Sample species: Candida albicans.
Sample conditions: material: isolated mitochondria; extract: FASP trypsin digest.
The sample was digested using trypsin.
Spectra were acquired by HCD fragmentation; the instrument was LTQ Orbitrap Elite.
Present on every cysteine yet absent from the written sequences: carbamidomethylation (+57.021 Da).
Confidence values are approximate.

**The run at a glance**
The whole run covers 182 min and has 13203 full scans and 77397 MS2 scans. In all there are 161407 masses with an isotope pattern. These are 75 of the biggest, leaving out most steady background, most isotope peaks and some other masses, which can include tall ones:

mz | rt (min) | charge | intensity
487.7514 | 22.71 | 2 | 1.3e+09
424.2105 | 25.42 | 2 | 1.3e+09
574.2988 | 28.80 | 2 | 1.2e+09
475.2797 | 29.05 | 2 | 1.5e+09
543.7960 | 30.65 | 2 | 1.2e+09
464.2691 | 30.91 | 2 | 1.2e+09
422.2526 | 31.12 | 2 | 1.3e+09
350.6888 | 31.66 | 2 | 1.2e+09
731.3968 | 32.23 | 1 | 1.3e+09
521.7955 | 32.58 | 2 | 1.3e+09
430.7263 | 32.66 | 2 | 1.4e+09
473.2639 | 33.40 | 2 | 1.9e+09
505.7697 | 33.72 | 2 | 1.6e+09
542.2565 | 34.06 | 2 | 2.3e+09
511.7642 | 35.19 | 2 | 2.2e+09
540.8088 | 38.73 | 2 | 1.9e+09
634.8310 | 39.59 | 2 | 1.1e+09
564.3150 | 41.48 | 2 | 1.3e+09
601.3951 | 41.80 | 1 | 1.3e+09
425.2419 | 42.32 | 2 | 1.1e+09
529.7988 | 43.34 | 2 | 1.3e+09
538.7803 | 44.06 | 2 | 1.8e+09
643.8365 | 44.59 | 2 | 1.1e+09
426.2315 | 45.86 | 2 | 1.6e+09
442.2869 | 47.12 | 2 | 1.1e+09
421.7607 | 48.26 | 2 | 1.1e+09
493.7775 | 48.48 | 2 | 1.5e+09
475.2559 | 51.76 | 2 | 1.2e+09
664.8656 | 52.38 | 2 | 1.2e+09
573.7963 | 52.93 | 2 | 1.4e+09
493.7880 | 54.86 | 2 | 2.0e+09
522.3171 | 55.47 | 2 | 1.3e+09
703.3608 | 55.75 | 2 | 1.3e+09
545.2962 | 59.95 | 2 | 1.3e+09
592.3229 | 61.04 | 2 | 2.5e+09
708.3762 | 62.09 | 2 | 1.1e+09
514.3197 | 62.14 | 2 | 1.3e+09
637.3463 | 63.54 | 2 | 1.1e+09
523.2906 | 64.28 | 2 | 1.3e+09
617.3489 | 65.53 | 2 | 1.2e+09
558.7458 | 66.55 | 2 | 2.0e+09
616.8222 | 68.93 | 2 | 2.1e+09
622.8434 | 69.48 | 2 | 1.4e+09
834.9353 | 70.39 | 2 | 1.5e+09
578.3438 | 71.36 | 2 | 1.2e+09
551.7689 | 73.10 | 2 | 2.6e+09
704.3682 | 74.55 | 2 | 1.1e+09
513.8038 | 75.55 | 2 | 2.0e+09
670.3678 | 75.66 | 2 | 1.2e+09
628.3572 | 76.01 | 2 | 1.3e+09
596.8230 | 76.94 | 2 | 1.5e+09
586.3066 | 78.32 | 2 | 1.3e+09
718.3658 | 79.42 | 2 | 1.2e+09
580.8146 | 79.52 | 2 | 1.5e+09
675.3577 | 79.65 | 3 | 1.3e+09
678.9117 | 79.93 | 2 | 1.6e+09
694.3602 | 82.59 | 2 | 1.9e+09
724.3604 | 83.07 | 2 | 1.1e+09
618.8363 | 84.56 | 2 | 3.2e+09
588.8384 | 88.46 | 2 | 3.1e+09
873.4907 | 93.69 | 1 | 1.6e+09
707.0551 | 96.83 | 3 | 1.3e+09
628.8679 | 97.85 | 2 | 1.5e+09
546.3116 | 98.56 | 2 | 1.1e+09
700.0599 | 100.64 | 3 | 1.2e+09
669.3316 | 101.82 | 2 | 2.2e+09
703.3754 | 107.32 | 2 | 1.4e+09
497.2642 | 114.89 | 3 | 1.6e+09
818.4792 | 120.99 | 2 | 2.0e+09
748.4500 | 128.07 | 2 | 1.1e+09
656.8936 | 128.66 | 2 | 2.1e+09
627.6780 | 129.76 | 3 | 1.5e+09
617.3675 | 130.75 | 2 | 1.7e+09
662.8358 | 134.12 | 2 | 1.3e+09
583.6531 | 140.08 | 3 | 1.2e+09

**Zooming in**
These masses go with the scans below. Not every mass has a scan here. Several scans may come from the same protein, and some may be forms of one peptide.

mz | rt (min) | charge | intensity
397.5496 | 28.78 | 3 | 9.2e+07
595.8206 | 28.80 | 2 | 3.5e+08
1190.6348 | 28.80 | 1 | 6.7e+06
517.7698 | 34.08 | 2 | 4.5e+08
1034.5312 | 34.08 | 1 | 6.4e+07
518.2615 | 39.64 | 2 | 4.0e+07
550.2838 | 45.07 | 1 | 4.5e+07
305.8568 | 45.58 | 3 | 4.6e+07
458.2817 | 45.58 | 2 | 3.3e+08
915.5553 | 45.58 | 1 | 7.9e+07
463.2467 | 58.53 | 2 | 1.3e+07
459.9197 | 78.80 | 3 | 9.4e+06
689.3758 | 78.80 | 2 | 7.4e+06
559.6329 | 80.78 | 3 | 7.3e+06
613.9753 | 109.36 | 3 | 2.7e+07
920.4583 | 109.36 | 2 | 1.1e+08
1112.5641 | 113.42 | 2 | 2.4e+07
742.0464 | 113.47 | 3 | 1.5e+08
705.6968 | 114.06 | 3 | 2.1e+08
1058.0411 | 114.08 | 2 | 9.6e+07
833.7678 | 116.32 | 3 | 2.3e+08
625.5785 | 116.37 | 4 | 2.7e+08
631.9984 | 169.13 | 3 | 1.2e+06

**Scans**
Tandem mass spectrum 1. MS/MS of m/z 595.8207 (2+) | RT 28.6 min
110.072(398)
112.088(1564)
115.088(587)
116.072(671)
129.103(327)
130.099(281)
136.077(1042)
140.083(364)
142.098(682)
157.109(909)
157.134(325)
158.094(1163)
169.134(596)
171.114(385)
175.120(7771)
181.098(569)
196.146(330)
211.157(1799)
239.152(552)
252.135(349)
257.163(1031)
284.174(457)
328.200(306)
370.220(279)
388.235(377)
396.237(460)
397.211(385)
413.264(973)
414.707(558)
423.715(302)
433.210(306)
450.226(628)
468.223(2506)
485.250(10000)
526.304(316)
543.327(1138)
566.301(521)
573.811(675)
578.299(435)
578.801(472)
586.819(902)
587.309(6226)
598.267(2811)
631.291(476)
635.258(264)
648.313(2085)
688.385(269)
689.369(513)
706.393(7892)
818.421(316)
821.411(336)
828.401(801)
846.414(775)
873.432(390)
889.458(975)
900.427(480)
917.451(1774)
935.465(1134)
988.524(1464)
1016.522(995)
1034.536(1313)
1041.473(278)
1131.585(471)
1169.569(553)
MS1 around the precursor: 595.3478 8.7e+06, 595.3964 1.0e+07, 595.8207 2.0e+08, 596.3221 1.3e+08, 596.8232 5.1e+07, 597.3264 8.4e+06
Rank 1: RVNDYPTAVR (99%)
Peaks accounted for: 175.120 y1+ | 543.327 y5+ | 706.393 y6+ | 821.411 y7+ | 935.465 y8+ | 1034.536 y9+ | 370.220 b3+ | 485.250 b4+ | 648.313 b5+ | 846.414 b7+ | 423.715 b7++ | 917.451 b8+ | 1016.522 b9+ | 157.109 y1-H2O+ | 158.094 y1-NH3+ | 257.163 y2-NH3+ | 328.200 y3-NH3+ | 526.304 y5-NH3+ | 688.385 y6-H2O+ | 689.369 y6-NH3+ | 239.152 b2-NH3+ | 468.223 b4-NH3+ | 631.291 b5-NH3+ | 828.401 b7-H2O+ | 414.707 b7-H2O++ | 900.427 b8-NH3+ | 450.226 b8-H2O++ | 818.421 a7+ | 889.458 a8+ | 988.524 a9+ | 586.819 p-H2O++ | 587.309 p-NH3++ | 171.114 internal AV | 433.210 internal YPTA | 112.088 imm(R-NH3) | 136.077 imm(Y)

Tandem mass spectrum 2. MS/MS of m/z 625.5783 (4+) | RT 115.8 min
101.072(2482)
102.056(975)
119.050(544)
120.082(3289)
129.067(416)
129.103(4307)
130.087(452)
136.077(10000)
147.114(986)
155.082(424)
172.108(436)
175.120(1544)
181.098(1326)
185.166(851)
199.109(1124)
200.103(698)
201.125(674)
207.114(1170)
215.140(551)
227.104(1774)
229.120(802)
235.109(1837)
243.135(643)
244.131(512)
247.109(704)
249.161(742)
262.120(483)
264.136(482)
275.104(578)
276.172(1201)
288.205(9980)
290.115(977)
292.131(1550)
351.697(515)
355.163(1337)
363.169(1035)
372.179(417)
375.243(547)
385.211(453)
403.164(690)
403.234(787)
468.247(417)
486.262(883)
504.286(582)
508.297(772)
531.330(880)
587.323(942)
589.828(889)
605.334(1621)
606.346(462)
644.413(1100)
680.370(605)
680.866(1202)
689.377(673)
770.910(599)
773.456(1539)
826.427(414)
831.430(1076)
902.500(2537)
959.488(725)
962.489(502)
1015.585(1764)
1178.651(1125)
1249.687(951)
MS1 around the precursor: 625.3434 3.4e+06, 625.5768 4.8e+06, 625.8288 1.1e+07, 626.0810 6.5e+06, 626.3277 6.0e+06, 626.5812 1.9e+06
Rank 1: FKVETPEQYQAYLEELKDIR (99%)
Peaks accounted for: 175.120 y1+ | 288.205 y2+ | 403.234 y3+ | 531.330 y4+ | 644.413 y5+ | 773.456 y6+ | 902.500 y7+ | 1015.585 y8+ | 508.297 y8++ | 1178.651 y9+ | 589.828 y9++ | 1249.687 y10+ | 689.377 y11++ | 770.910 y12++ | 276.172 b2+ | 375.243 b3+ | 504.286 b4+ | 605.334 b5+ | 351.697 b6++ | 831.430 b7+ | 959.488 b8+ | 680.370 y11-H2O++ | 680.866 y11-NH3++ | 826.427 y13-NH3++ | 244.131 b4-NH3++ | 587.323 b5-H2O+ | 172.108 internal QA-CO | 181.098 internal TP-H2O | 199.109 internal TP | 200.103 internal QA | 201.125 internal VE-CO | 207.114 internal AY-CO | 215.140 internal LE-CO | 227.104 internal PE | 229.120 internal VE | 235.109 internal AY | 243.135 internal LE | 264.136 internal QY-CO | 292.131 internal QY | 355.163 internal PEQ | 363.169 internal YQA | 372.179 internal LEE | 486.262 internal ELKD | 101.072 imm(Q) | 102.056 imm(E) | 120.082 imm(F) | 136.077 imm(Y)

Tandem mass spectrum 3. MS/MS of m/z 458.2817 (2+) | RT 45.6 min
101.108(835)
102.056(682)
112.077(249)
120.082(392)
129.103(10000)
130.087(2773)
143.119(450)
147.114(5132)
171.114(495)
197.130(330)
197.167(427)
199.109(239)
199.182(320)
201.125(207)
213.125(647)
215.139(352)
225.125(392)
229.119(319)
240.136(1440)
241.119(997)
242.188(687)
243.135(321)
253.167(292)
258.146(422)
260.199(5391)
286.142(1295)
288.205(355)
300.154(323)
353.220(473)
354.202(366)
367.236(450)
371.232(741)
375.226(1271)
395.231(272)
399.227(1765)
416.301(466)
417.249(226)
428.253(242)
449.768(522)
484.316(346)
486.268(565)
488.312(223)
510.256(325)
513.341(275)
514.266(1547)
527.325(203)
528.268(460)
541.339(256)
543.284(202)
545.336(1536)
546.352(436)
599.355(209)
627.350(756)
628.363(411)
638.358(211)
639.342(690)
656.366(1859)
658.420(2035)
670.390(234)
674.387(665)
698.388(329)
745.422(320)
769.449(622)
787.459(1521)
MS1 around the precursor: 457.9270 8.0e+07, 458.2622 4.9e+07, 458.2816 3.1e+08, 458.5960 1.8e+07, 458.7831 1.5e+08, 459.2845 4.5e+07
Rank 1: KELGIDLK (99%)
Peaks accounted for: 147.114 y1+ | 260.199 y2+ | 375.226 y3+ | 488.312 y4+ | 545.336 y5+ | 658.420 y6+ | 787.459 y7+ | 258.146 b2+ | 371.232 b3+ | 428.253 b4+ | 541.339 b5+ | 656.366 b6+ | 769.449 b7+ | 129.103 y1-H2O+ | 130.087 y1-NH3+ | 242.188 y2-H2O+ | 527.325 y5-H2O+ | 240.136 b2-H2O+ | 241.119 b2-NH3+ | 353.220 b3-H2O+ | 354.202 b3-NH3+ | 638.358 b6-H2O+ | 639.342 b6-NH3+ | 101.108 a1+ | 513.341 a5+ | 449.768 p-NH3++ | 143.119 internal LG-CO | 171.114 internal LG | 201.125 internal ID-CO | 215.139 internal EL-CO | 225.125 internal EL-H2O | 229.119 internal ID | 243.135 internal EL | 286.142 internal GID | 399.227 internal LGID | 102.056 imm(E)
Likely co-fragmented peptide: IRDELAEELRK (3+, m/z 457.93): 416.301 y3+ | 514.266 b4+ | 627.350 b5+ | 674.387 y5+ | 698.388 b6+ | 745.422 y6+

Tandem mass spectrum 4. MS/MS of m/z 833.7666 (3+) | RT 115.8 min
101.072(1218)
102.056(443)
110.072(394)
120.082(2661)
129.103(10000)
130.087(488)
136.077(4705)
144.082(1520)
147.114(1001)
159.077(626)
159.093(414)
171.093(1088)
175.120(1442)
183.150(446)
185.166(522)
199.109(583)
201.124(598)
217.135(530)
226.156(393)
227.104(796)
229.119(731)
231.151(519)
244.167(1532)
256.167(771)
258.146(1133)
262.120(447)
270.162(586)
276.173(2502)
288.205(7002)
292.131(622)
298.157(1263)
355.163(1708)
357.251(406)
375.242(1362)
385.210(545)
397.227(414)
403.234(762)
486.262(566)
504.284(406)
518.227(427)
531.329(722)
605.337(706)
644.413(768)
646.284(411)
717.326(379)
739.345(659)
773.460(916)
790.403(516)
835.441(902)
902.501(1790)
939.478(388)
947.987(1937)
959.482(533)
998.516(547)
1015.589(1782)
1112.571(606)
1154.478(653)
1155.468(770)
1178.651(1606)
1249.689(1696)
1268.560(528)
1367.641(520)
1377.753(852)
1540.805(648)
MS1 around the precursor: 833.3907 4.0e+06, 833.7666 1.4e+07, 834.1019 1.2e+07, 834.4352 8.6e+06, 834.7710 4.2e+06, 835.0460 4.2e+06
Same neutral mass as scan 2, in a different charge state and at about the same time. The peaks in common include scan 2's y3+, y4+, y5+, y6+, y7+, y8+, y9+ and y10+.
Rank 1: FKVETPEQYQAYLEELKDIR (99%)
Peaks accounted for: 175.120 y1+ | 288.205 y2+ | 403.234 y3+ | 531.329 y4+ | 644.413 y5+ | 773.460 y6+ | 902.501 y7+ | 1015.589 y8+ | 1178.651 y9+ | 1249.689 y10+ | 1377.753 y11+ | 1540.805 y12+ | 947.987 y15++ | 998.516 y16++ | 1112.571 y18++ | 276.173 b2+ | 375.242 b3+ | 504.284 b4+ | 605.337 b5+ | 959.482 b8+ | 939.478 y15-NH3++ | 790.403 b13-H2O++ | 199.109 internal TP | 201.124 internal VE-CO | 227.104 internal PE | 229.119 internal VE | 292.131 internal QY | 355.163 internal PEQ | 486.262 internal ELKD | 518.227 internal PEQY | 646.284 internal PEQYQ | 717.326 internal PEQYQA | 101.072 imm(Q) | 102.056 imm(E) | 120.082 imm(F) | 136.077 imm(Y)

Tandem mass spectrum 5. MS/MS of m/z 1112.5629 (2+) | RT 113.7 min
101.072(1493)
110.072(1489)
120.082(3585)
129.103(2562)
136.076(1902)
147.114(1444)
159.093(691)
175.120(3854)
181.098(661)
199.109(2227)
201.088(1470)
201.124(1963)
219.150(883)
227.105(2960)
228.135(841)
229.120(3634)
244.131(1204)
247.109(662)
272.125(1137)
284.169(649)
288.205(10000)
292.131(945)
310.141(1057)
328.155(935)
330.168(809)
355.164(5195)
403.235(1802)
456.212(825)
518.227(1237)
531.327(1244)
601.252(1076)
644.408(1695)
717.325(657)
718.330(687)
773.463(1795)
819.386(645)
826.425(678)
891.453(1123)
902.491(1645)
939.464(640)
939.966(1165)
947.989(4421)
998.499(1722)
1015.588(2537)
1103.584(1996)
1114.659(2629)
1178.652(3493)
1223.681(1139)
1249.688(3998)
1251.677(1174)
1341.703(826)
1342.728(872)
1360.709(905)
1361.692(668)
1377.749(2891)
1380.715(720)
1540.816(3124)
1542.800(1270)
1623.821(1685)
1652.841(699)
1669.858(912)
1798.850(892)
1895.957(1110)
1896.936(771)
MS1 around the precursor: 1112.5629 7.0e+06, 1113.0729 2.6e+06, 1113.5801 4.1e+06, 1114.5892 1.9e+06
Compared with scan 4, the neutral mass is about 275.17 Da lighter. The peaks in common include scan 4's y6+, y7+, y8+, y9+, y10+, y11+, y12+ and y15++. Moved by the same mass: that scan's b4+ to 229.120 (b2+ here), b5+ to 330.168 (b3+ here).
Rank 1: VETPEQYQAYLEELKDIR (98%)
Peaks accounted for: 175.120 y1+ | 288.205 y2+ | 403.235 y3+ | 531.327 y4+ | 644.408 y5+ | 773.463 y6+ | 902.491 y7+ | 1015.588 y8+ | 1178.652 y9+ | 1249.688 y10+ | 1377.749 y11+ | 1540.816 y12+ | 947.989 y15++ | 229.120 b2+ | 330.168 b3+ | 1360.709 y11-NH3+ | 826.425 y13-NH3++ | 939.464 y15-NH3++ | 201.124 a2+ | 181.098 internal TP-H2O | 199.109 internal TP | 227.105 internal PE | 244.131 internal KD | 292.131 internal QY | 310.141 internal ETP-H2O | 328.155 internal ETP | 355.164 internal PEQ | 456.212 internal TPEQ | 518.227 internal PEQY | 717.325 internal PEQYQA | 101.072 imm(Q) | 136.076 imm(Y) | 939.966 y15-NH3++ 13C

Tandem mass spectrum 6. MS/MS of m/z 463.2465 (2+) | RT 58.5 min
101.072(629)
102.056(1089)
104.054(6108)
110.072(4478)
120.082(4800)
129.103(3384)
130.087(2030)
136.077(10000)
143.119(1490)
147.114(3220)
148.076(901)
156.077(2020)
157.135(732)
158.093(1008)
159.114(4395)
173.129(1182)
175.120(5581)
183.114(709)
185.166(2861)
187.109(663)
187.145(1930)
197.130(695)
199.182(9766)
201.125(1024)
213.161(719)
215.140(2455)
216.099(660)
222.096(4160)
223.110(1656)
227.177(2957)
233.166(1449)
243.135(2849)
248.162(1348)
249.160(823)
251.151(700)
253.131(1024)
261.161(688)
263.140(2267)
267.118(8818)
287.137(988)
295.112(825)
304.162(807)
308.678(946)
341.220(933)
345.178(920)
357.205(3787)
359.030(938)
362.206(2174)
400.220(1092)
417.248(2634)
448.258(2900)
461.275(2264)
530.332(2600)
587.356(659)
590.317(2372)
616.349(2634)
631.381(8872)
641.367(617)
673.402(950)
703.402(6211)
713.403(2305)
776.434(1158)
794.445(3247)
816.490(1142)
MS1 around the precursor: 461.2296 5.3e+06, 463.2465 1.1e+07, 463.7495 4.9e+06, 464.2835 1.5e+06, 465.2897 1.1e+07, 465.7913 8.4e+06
Rank 1: MYTIIER (99%)
Peaks accounted for: 175.120 y1+ | 304.162 y2+ | 417.248 y3+ | 530.332 y4+ | 631.381 y5+ | 794.445 y6+ | 295.112 b2+ | 158.093 y1-NH3+ | 287.137 y2-NH3+ | 400.220 y3-NH3+ | 776.434 y6-H2O+ | 267.118 a2+ | 102.056 imm(E) | 104.054 imm(M) | 136.077 imm(Y)

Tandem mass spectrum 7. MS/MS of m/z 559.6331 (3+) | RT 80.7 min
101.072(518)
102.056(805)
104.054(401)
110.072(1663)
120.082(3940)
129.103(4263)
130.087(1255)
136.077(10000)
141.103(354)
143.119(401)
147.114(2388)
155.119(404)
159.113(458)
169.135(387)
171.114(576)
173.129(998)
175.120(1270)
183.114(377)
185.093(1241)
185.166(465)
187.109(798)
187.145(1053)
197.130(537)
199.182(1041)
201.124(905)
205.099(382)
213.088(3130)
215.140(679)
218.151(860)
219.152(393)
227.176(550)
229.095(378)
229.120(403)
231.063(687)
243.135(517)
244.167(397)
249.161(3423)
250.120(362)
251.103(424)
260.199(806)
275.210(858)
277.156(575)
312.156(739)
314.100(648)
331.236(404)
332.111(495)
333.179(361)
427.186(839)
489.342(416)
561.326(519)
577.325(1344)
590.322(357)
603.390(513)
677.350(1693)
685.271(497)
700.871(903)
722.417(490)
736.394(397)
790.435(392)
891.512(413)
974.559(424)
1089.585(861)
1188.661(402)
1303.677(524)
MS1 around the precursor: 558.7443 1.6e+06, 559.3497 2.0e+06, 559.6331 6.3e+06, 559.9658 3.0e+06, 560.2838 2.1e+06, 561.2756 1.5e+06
Rank 1: IYPDVDEELNTIKK (99%)
Peaks accounted for: 147.114 y1+ | 275.210 y2+ | 489.342 y4+ | 603.390 y5+ | 974.559 y8+ | 1089.585 y9+ | 1188.661 y10+ | 1303.677 y11+ | 700.871 y12++ | 277.156 b2+ | 129.103 y1-H2O+ | 130.087 y1-NH3+ | 249.161 a2+ | 312.156 internal PDV | 427.186 internal PDVD | 685.271 internal PDVDEE | 102.056 imm(E) | 136.077 imm(Y)

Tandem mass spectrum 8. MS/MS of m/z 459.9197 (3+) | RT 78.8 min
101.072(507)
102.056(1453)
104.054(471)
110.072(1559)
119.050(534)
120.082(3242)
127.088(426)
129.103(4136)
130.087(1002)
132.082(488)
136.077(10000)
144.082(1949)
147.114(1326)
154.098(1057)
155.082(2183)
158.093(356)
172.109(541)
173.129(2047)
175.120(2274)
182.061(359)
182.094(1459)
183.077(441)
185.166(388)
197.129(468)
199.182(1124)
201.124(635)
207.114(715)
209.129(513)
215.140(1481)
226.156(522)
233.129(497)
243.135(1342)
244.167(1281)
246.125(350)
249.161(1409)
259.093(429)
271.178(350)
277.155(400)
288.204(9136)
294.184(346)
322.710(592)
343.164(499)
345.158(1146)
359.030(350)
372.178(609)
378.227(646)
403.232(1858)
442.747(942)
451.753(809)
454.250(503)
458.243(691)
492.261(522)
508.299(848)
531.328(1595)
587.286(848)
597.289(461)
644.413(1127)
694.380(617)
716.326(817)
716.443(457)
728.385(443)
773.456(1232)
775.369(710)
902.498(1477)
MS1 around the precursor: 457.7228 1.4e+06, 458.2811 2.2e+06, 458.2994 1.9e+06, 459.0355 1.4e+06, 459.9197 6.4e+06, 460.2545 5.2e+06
Relative to scan 5, the neutral mass is about 846.37 Da lighter. Shared peaks include that scan's y1+, y2+, y3+, y4+, y5+, y6+ and y7+.
Rank 1: QAYLEELKDIR (99%)
Peaks accounted for: 175.120 y1+ | 288.204 y2+ | 403.232 y3+ | 531.328 y4+ | 644.413 y5+ | 322.710 y5++ | 773.456 y6+ | 902.498 y7+ | 451.753 y7++ | 508.299 y8++ | 158.093 y1-NH3+ | 271.178 y2-NH3+ | 378.227 y6-H2O++ | 442.747 y7-H2O++ | 182.094 b2-H2O+ | 183.077 b2-NH3+ | 345.158 b3-H2O+ | 458.243 b4-H2O+ | 587.286 b5-H2O+ | 716.326 b6-H2O+ | 101.072 a1+ | 172.109 a2+ | 215.140 internal LE-CO | 243.135 internal LE | 249.161 internal YL-CO | 259.093 internal EE | 277.155 internal YL | 372.178 internal LEE | 102.056 imm(E) | 136.077 imm(Y)

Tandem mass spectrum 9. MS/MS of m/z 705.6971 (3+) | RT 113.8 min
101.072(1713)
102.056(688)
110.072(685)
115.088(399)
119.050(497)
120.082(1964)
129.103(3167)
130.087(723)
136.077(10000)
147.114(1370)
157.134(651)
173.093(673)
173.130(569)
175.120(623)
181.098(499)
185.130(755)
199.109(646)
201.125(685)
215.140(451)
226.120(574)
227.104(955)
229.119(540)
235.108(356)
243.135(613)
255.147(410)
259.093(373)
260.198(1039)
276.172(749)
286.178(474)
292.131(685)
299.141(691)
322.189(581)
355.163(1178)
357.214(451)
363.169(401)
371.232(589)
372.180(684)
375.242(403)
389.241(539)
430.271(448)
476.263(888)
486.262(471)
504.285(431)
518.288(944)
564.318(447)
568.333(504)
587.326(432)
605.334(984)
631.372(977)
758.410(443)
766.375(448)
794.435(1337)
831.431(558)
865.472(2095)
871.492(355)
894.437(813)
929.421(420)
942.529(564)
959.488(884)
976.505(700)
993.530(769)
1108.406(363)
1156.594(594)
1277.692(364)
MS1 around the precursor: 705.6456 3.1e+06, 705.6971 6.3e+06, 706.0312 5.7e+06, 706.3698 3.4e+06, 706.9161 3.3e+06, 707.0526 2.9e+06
Relative to scan 4, this peptide measures about 384.21 Da lighter. Recurring here: that scan's b2+, b3+, b4+, b5+ and b8+. Moved by the same mass: scan 4's y5+ to 260.198 (y2+ here), y6+ to 389.241 (y3+ here), y7+ to 518.288 (y4+ here), y8+ to 631.372 (y5+ here), y9+ to 794.435 (y6+ here).
Rank 1: FKVETPEQYQAYLEELK (99%)
Peaks accounted for: 147.114 y1+ | 260.198 y2+ | 389.241 y3+ | 518.288 y4+ | 631.372 y5+ | 794.435 y6+ | 865.472 y7+ | 993.530 y8+ | 1156.594 y9+ | 276.172 b2+ | 375.242 b3+ | 504.285 b4+ | 605.334 b5+ | 831.431 b7+ | 959.488 b8+ | 129.103 y1-H2O+ | 130.087 y1-NH3+ | 371.232 y3-H2O+ | 976.505 y8-NH3+ | 587.326 b5-H2O+ | 181.098 internal TP-H2O | 199.109 internal TP | 201.125 internal VE-CO | 215.140 internal LE-CO | 227.104 internal PE | 229.119 internal VE | 235.108 internal AY | 243.135 internal LE | 259.093 internal EE | 292.131 internal QY | 355.163 internal PEQ | 357.214 internal KVE | 363.169 internal YQA | 372.180 internal LEE | 101.072 imm(Q) | 102.056 imm(E) | 120.082 imm(F) | 136.077 imm(Y)

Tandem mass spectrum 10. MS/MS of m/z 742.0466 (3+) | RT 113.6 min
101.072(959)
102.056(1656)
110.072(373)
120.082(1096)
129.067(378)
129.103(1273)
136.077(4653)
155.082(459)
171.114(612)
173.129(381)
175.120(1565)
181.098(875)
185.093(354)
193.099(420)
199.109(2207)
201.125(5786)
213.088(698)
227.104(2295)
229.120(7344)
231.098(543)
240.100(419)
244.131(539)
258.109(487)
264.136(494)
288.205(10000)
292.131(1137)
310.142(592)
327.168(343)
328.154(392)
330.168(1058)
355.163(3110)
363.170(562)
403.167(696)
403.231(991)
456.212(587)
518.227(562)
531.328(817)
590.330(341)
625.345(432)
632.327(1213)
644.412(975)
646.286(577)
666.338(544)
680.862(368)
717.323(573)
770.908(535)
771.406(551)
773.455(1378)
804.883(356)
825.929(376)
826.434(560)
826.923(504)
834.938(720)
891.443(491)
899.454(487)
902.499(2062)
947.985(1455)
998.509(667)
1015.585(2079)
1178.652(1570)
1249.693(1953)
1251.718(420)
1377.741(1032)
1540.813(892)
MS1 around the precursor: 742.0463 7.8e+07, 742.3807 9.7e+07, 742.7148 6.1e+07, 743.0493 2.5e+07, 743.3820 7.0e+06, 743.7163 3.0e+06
The same neutral mass as scan 5, at another charge and at about the same time. The peaks in common include scan 5's y6+, y7+, y8+, y9+, y10+, y11+, y12+ and y15++.
Rank 1: VETPEQYQAYLEELKDIR (99%)
Peaks accounted for: 175.120 y1+ | 288.205 y2+ | 403.231 y3+ | 531.328 y4+ | 644.412 y5+ | 773.455 y6+ | 902.499 y7+ | 1015.585 y8+ | 1178.652 y9+ | 1249.693 y10+ | 625.345 y10++ | 1377.741 y11+ | 1540.813 y12+ | 770.908 y12++ | 834.938 y13++ | 899.454 y14++ | 947.985 y15++ | 632.327 y15+++ | 998.509 y16++ | 229.120 b2+ | 330.168 b3+ | 680.862 y11-NH3++ | 825.929 y13-H2O++ | 826.434 y13-NH3++ | 201.125 a2+ | 171.114 internal TP-CO | 181.098 internal TP-H2O | 199.109 internal TP | 213.088 internal ET-H2O | 227.104 internal PE | 231.098 internal ET | 240.100 internal EQ-H2O | 244.131 internal KD | 258.109 internal EQ | 264.136 internal QY-CO | 292.131 internal QY | 310.142 internal ETP-H2O | 328.154 internal ETP | 355.163 internal PEQ | 363.170 internal YQA | 456.212 internal TPEQ | 518.227 internal PEQY | 646.286 internal PEQYQ | 717.323 internal PEQYQA | 101.072 imm(Q) | 102.056 imm(E) | 136.077 imm(Y) | 771.406 y12++ 13C

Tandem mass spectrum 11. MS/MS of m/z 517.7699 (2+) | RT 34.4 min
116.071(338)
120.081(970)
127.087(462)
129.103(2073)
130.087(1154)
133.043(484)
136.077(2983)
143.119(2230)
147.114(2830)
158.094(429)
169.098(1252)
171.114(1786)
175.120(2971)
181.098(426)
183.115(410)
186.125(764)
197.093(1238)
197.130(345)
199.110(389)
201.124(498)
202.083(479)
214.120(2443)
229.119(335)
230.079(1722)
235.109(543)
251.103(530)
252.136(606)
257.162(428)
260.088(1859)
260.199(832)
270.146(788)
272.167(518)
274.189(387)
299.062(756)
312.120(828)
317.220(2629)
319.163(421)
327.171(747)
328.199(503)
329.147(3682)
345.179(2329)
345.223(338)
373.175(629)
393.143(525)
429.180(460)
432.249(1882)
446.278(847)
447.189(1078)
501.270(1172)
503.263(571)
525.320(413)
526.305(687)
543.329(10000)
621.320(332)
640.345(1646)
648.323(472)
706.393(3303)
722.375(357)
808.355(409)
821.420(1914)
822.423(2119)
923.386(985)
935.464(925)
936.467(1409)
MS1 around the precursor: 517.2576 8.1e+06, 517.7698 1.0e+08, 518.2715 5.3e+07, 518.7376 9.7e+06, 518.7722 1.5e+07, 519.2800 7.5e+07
Against scan 1, the neutral mass is about 156.10 Da lighter. The peaks in common include that scan's y1+, y5+, y6+, y7+ and y8+. Shifted by that mass: scan 1's b3+ to 214.120 (b2+ here), b4+ to 329.147 (b3+ here).
Rank 1: VNDYPTAVR (99%)
Peaks accounted for: 175.120 y1+ | 274.189 y2+ | 345.223 y3+ | 446.278 y4+ | 543.329 y5+ | 272.167 y5++ | 706.393 y6+ | 821.420 y7+ | 935.464 y8+ | 214.120 b2+ | 329.147 b3+ | 158.094 y1-NH3+ | 257.162 y2-NH3+ | 328.199 y3-NH3+ | 525.320 y5-H2O+ | 526.305 y5-NH3+ | 197.093 b2-NH3+ | 312.120 b3-NH3+ | 186.125 a2+ | 143.119 internal AV-CO | 171.114 internal AV | 181.098 internal PT-H2O | 199.110 internal PT | 202.083 internal ND-CO | 230.079 internal ND | 252.136 internal PTA-H2O | 270.146 internal PTA | 393.143 internal NDY | 136.077 imm(Y)

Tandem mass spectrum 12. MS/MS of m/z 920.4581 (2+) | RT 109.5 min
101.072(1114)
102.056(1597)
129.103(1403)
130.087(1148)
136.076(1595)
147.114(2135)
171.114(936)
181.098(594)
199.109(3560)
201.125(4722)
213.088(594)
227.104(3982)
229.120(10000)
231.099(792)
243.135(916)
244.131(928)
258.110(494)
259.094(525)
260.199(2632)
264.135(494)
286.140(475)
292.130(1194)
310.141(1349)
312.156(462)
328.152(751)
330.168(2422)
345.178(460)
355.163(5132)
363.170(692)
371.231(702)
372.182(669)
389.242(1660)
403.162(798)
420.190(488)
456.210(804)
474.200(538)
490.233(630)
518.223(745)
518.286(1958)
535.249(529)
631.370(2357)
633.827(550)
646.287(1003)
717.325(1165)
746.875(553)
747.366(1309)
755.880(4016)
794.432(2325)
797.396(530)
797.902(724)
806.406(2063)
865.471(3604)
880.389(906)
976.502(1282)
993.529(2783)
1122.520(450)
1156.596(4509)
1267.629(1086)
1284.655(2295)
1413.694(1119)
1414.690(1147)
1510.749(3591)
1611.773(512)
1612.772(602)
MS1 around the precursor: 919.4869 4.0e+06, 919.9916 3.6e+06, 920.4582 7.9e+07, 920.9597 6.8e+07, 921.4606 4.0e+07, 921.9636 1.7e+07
Relative to scan 9, this peptide measures about 275.17 Da lighter. The peaks in common include that scan's y2+, y3+, y4+, y5+, y6+, y7+, y8+ and y9+. Shifted by that mass: that scan's b4+ to 229.120 (b2+ here), b5+ to 330.168 (b3+ here).
Rank 1: VETPEQYQAYLEELK (99%)
Peaks accounted for: 147.114 y1+ | 260.199 y2+ | 389.242 y3+ | 518.286 y4+ | 631.370 y5+ | 794.432 y6+ | 865.471 y7+ | 993.529 y8+ | 1156.596 y9+ | 1284.655 y10+ | 1413.694 y11+ | 1510.749 y12+ | 755.880 y12++ | 806.406 y13++ | 229.120 b2+ | 330.168 b3+ | 129.103 y1-H2O+ | 130.087 y1-NH3+ | 371.231 y3-H2O+ | 976.502 y8-NH3+ | 1267.629 y10-NH3+ | 633.827 y10-H2O++ | 746.875 y12-H2O++ | 747.366 y12-NH3++ | 797.396 y13-H2O++ | 312.156 b3-H2O+ | 201.125 a2+ | 171.114 internal TP-CO | 181.098 internal TP-H2O | 199.109 internal TP | 213.088 internal ET-H2O | 227.104 internal PE | 231.099 internal ET | 243.135 internal LE | 258.110 internal EQ | 259.094 internal EE | 264.135 internal QY-CO | 292.130 internal QY | 310.141 internal ETP-H2O | 328.152 internal ETP | 355.163 internal PEQ | 363.170 internal YQA | 372.182 internal LEE | 420.190 internal QYQ | 456.210 internal TPEQ | 646.287 internal PEQYQ | 717.325 internal PEQYQA | 101.072 imm(Q) | 102.056 imm(E) | 136.076 imm(Y) | 797.902 y13-H2O++ 13C | 1414.690 y11+ 13C

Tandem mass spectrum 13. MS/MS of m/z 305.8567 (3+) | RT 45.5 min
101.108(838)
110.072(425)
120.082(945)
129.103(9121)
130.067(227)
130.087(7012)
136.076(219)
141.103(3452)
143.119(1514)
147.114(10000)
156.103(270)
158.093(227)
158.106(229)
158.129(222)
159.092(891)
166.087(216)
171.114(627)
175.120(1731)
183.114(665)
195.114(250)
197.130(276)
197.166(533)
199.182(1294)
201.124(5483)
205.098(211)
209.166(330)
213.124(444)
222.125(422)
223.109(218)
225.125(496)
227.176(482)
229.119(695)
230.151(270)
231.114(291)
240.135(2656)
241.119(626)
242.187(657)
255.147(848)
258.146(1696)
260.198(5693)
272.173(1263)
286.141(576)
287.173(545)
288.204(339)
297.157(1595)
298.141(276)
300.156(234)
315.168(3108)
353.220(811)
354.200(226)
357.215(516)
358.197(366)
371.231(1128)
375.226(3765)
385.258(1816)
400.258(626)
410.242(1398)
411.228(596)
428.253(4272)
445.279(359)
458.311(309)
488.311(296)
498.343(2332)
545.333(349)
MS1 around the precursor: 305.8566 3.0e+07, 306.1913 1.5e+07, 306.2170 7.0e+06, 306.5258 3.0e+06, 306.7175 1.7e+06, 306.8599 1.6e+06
The same neutral mass as scan 3, at another charge and at about the same time. Recurring here: scan 3's b2+, b3+, b4+, y1+, y2+, y3+, y4+ and y5+.
Rank 1: KELGIDLK (99%)
Peaks accounted for: 147.114 y1+ | 260.198 y2+ | 375.226 y3+ | 488.311 y4+ | 545.333 y5+ | 258.146 b2+ | 371.231 b3+ | 428.253 b4+ | 129.103 y1-H2O+ | 130.087 y1-NH3+ | 242.187 y2-H2O+ | 357.215 y3-H2O+ | 358.197 y3-NH3+ | 240.135 b2-H2O+ | 241.119 b2-NH3+ | 353.220 b3-H2O+ | 354.200 b3-NH3+ | 410.242 b4-H2O+ | 411.228 b4-NH3+ | 101.108 a1+ | 230.151 a2+ | 400.258 a4+ | 143.119 internal LG-CO | 171.114 internal LG | 201.124 internal ID-CO | 229.119 internal ID | 286.141 internal GID | 300.156 internal ELG

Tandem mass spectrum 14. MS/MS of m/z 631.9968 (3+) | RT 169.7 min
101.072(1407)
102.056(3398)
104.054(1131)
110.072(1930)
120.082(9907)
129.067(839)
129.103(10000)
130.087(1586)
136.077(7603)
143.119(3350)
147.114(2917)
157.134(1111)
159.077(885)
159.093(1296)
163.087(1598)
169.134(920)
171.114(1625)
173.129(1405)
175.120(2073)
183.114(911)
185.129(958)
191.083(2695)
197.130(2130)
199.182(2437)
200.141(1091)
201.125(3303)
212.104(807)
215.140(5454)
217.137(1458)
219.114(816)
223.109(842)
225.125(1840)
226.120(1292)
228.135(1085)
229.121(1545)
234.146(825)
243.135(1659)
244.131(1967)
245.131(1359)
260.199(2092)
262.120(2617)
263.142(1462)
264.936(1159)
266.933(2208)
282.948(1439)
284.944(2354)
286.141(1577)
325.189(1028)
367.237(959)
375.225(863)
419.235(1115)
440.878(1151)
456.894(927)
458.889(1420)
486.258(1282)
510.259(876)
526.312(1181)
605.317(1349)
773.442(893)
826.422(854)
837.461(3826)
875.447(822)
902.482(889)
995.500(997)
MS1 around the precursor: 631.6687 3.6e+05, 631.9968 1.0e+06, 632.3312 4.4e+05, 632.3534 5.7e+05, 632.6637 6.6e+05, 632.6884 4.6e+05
Rank 1: ELGIDLKEDLYTEDKI (90%)
Peaks accounted for: 260.199 y2+ | 375.225 y3+ | 605.317 y5+ | 826.422 y14++ | 243.135 b2+ | 486.258 y4-H2O+ | 225.125 b2-H2O+ | 510.259 b5-H2O+ | 995.500 b9-H2O+ | 102.056 a1+ | 215.140 a2+ | 286.141 internal GID | 136.077 imm(Y)

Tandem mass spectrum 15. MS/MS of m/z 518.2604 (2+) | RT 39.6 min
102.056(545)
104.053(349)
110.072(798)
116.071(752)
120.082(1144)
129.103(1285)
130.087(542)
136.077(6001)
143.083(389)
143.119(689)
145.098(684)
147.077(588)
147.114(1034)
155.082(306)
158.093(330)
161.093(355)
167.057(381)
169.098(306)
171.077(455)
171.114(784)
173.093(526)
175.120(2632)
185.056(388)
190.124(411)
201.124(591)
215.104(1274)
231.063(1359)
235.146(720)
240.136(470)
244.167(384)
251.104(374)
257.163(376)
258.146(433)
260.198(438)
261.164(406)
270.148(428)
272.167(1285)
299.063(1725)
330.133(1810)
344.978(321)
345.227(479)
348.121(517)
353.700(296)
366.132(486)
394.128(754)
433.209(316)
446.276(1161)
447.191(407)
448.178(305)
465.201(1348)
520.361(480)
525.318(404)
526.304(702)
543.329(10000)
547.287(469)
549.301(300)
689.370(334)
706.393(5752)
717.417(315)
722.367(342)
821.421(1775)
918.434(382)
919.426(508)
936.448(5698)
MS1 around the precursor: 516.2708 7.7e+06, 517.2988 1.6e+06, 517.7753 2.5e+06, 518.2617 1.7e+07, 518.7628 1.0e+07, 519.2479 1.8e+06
Relative to scan 11, this peptide measures about 0.98 Da heavier. Recurring here: scan 11's y1+, y3+, y4+, y5+, y5++, y6+ and y7+. Shifted by that mass: scan 11's b2+ to 215.104, b3+ to 330.133, y8+ to 936.448.
Rank 1: VN[+0.9840]DYPTAVR (99%)
Peaks accounted for: 175.120 y1+ | 345.227 y3+ | 446.276 y4+ | 543.329 y5+ | 272.167 y5++ | 706.393 y6+ | 353.700 y6++ | 821.421 y7+ | 936.448 y8+ | 215.104 b2+ | 330.133 b3+ | 158.093 y1-NH3+ | 257.163 y2-NH3+ | 525.318 y5-H2O+ | 526.304 y5-NH3+ | 689.370 y6-NH3+ | 918.434 y8-H2O+ | 919.426 y8-NH3+ | 143.119 internal AV-CO | 145.098 internal TA-CO | 155.082 internal TA-H2O | 171.114 internal AV | 173.093 internal TA | 231.063 internal N[+0.9840]D | 270.148 internal PTA | 394.128 internal N[+0.9840]DY | 433.209 internal YPTA | 136.077 imm(Y)

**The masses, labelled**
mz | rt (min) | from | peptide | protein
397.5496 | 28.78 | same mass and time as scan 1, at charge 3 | RVNDYPTAVR | COX6
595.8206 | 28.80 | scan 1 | RVNDYPTAVR | COX6
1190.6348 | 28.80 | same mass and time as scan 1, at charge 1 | RVNDYPTAVR | COX6
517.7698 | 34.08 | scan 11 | VNDYPTAVR | COX6
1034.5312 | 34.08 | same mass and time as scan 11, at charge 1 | VNDYPTAVR | COX6
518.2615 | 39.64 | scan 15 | VN[+0.9840]DYPTAVR | COX6
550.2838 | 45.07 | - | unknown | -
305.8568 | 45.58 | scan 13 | KELGIDLK | COX6
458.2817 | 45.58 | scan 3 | KELGIDLK | COX6
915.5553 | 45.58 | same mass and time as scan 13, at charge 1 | KELGIDLK | COX6
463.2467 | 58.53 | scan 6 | MYTIIER | Uncharacterized protein (Q5AF36)
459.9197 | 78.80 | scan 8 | QAYLEELKDIR | COX6
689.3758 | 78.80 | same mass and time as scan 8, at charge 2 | QAYLEELKDIR | COX6
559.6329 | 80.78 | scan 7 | IYPDVDEELNTIKK | Uncharacterized protein (Q5AF36)
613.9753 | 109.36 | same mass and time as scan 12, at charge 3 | VETPEQYQAYLEELK | COX6
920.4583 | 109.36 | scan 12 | VETPEQYQAYLEELK | COX6
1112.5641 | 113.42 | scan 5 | VETPEQYQAYLEELKDIR | COX6
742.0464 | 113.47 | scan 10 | VETPEQYQAYLEELKDIR | COX6
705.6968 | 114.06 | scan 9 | FKVETPEQYQAYLEELK | COX6
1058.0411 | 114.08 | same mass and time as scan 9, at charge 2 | FKVETPEQYQAYLEELK | COX6
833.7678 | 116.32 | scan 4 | FKVETPEQYQAYLEELKDIR | COX6
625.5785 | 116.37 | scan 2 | FKVETPEQYQAYLEELKDIR | COX6
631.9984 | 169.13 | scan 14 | ELGIDLKEDLYTEDKI | COX6

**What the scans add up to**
- Scans 1, 2, 3, 4, 5, 8, 9, 10, 11, 12, 13, 14 and 15: 9 peptides of Cytochrome c oxidase subunit 6, mitochondrial (COX6, A0A1D8PH08). These scans cover residues 98-107 and 114-150 of its 150 residues.
- Scans 6 and 7: 2 peptides of Uncharacterized protein (CAALFM_C402330CA, Q5AF36). These scans cover residues 1-7 and 119-132 of its 152 residues.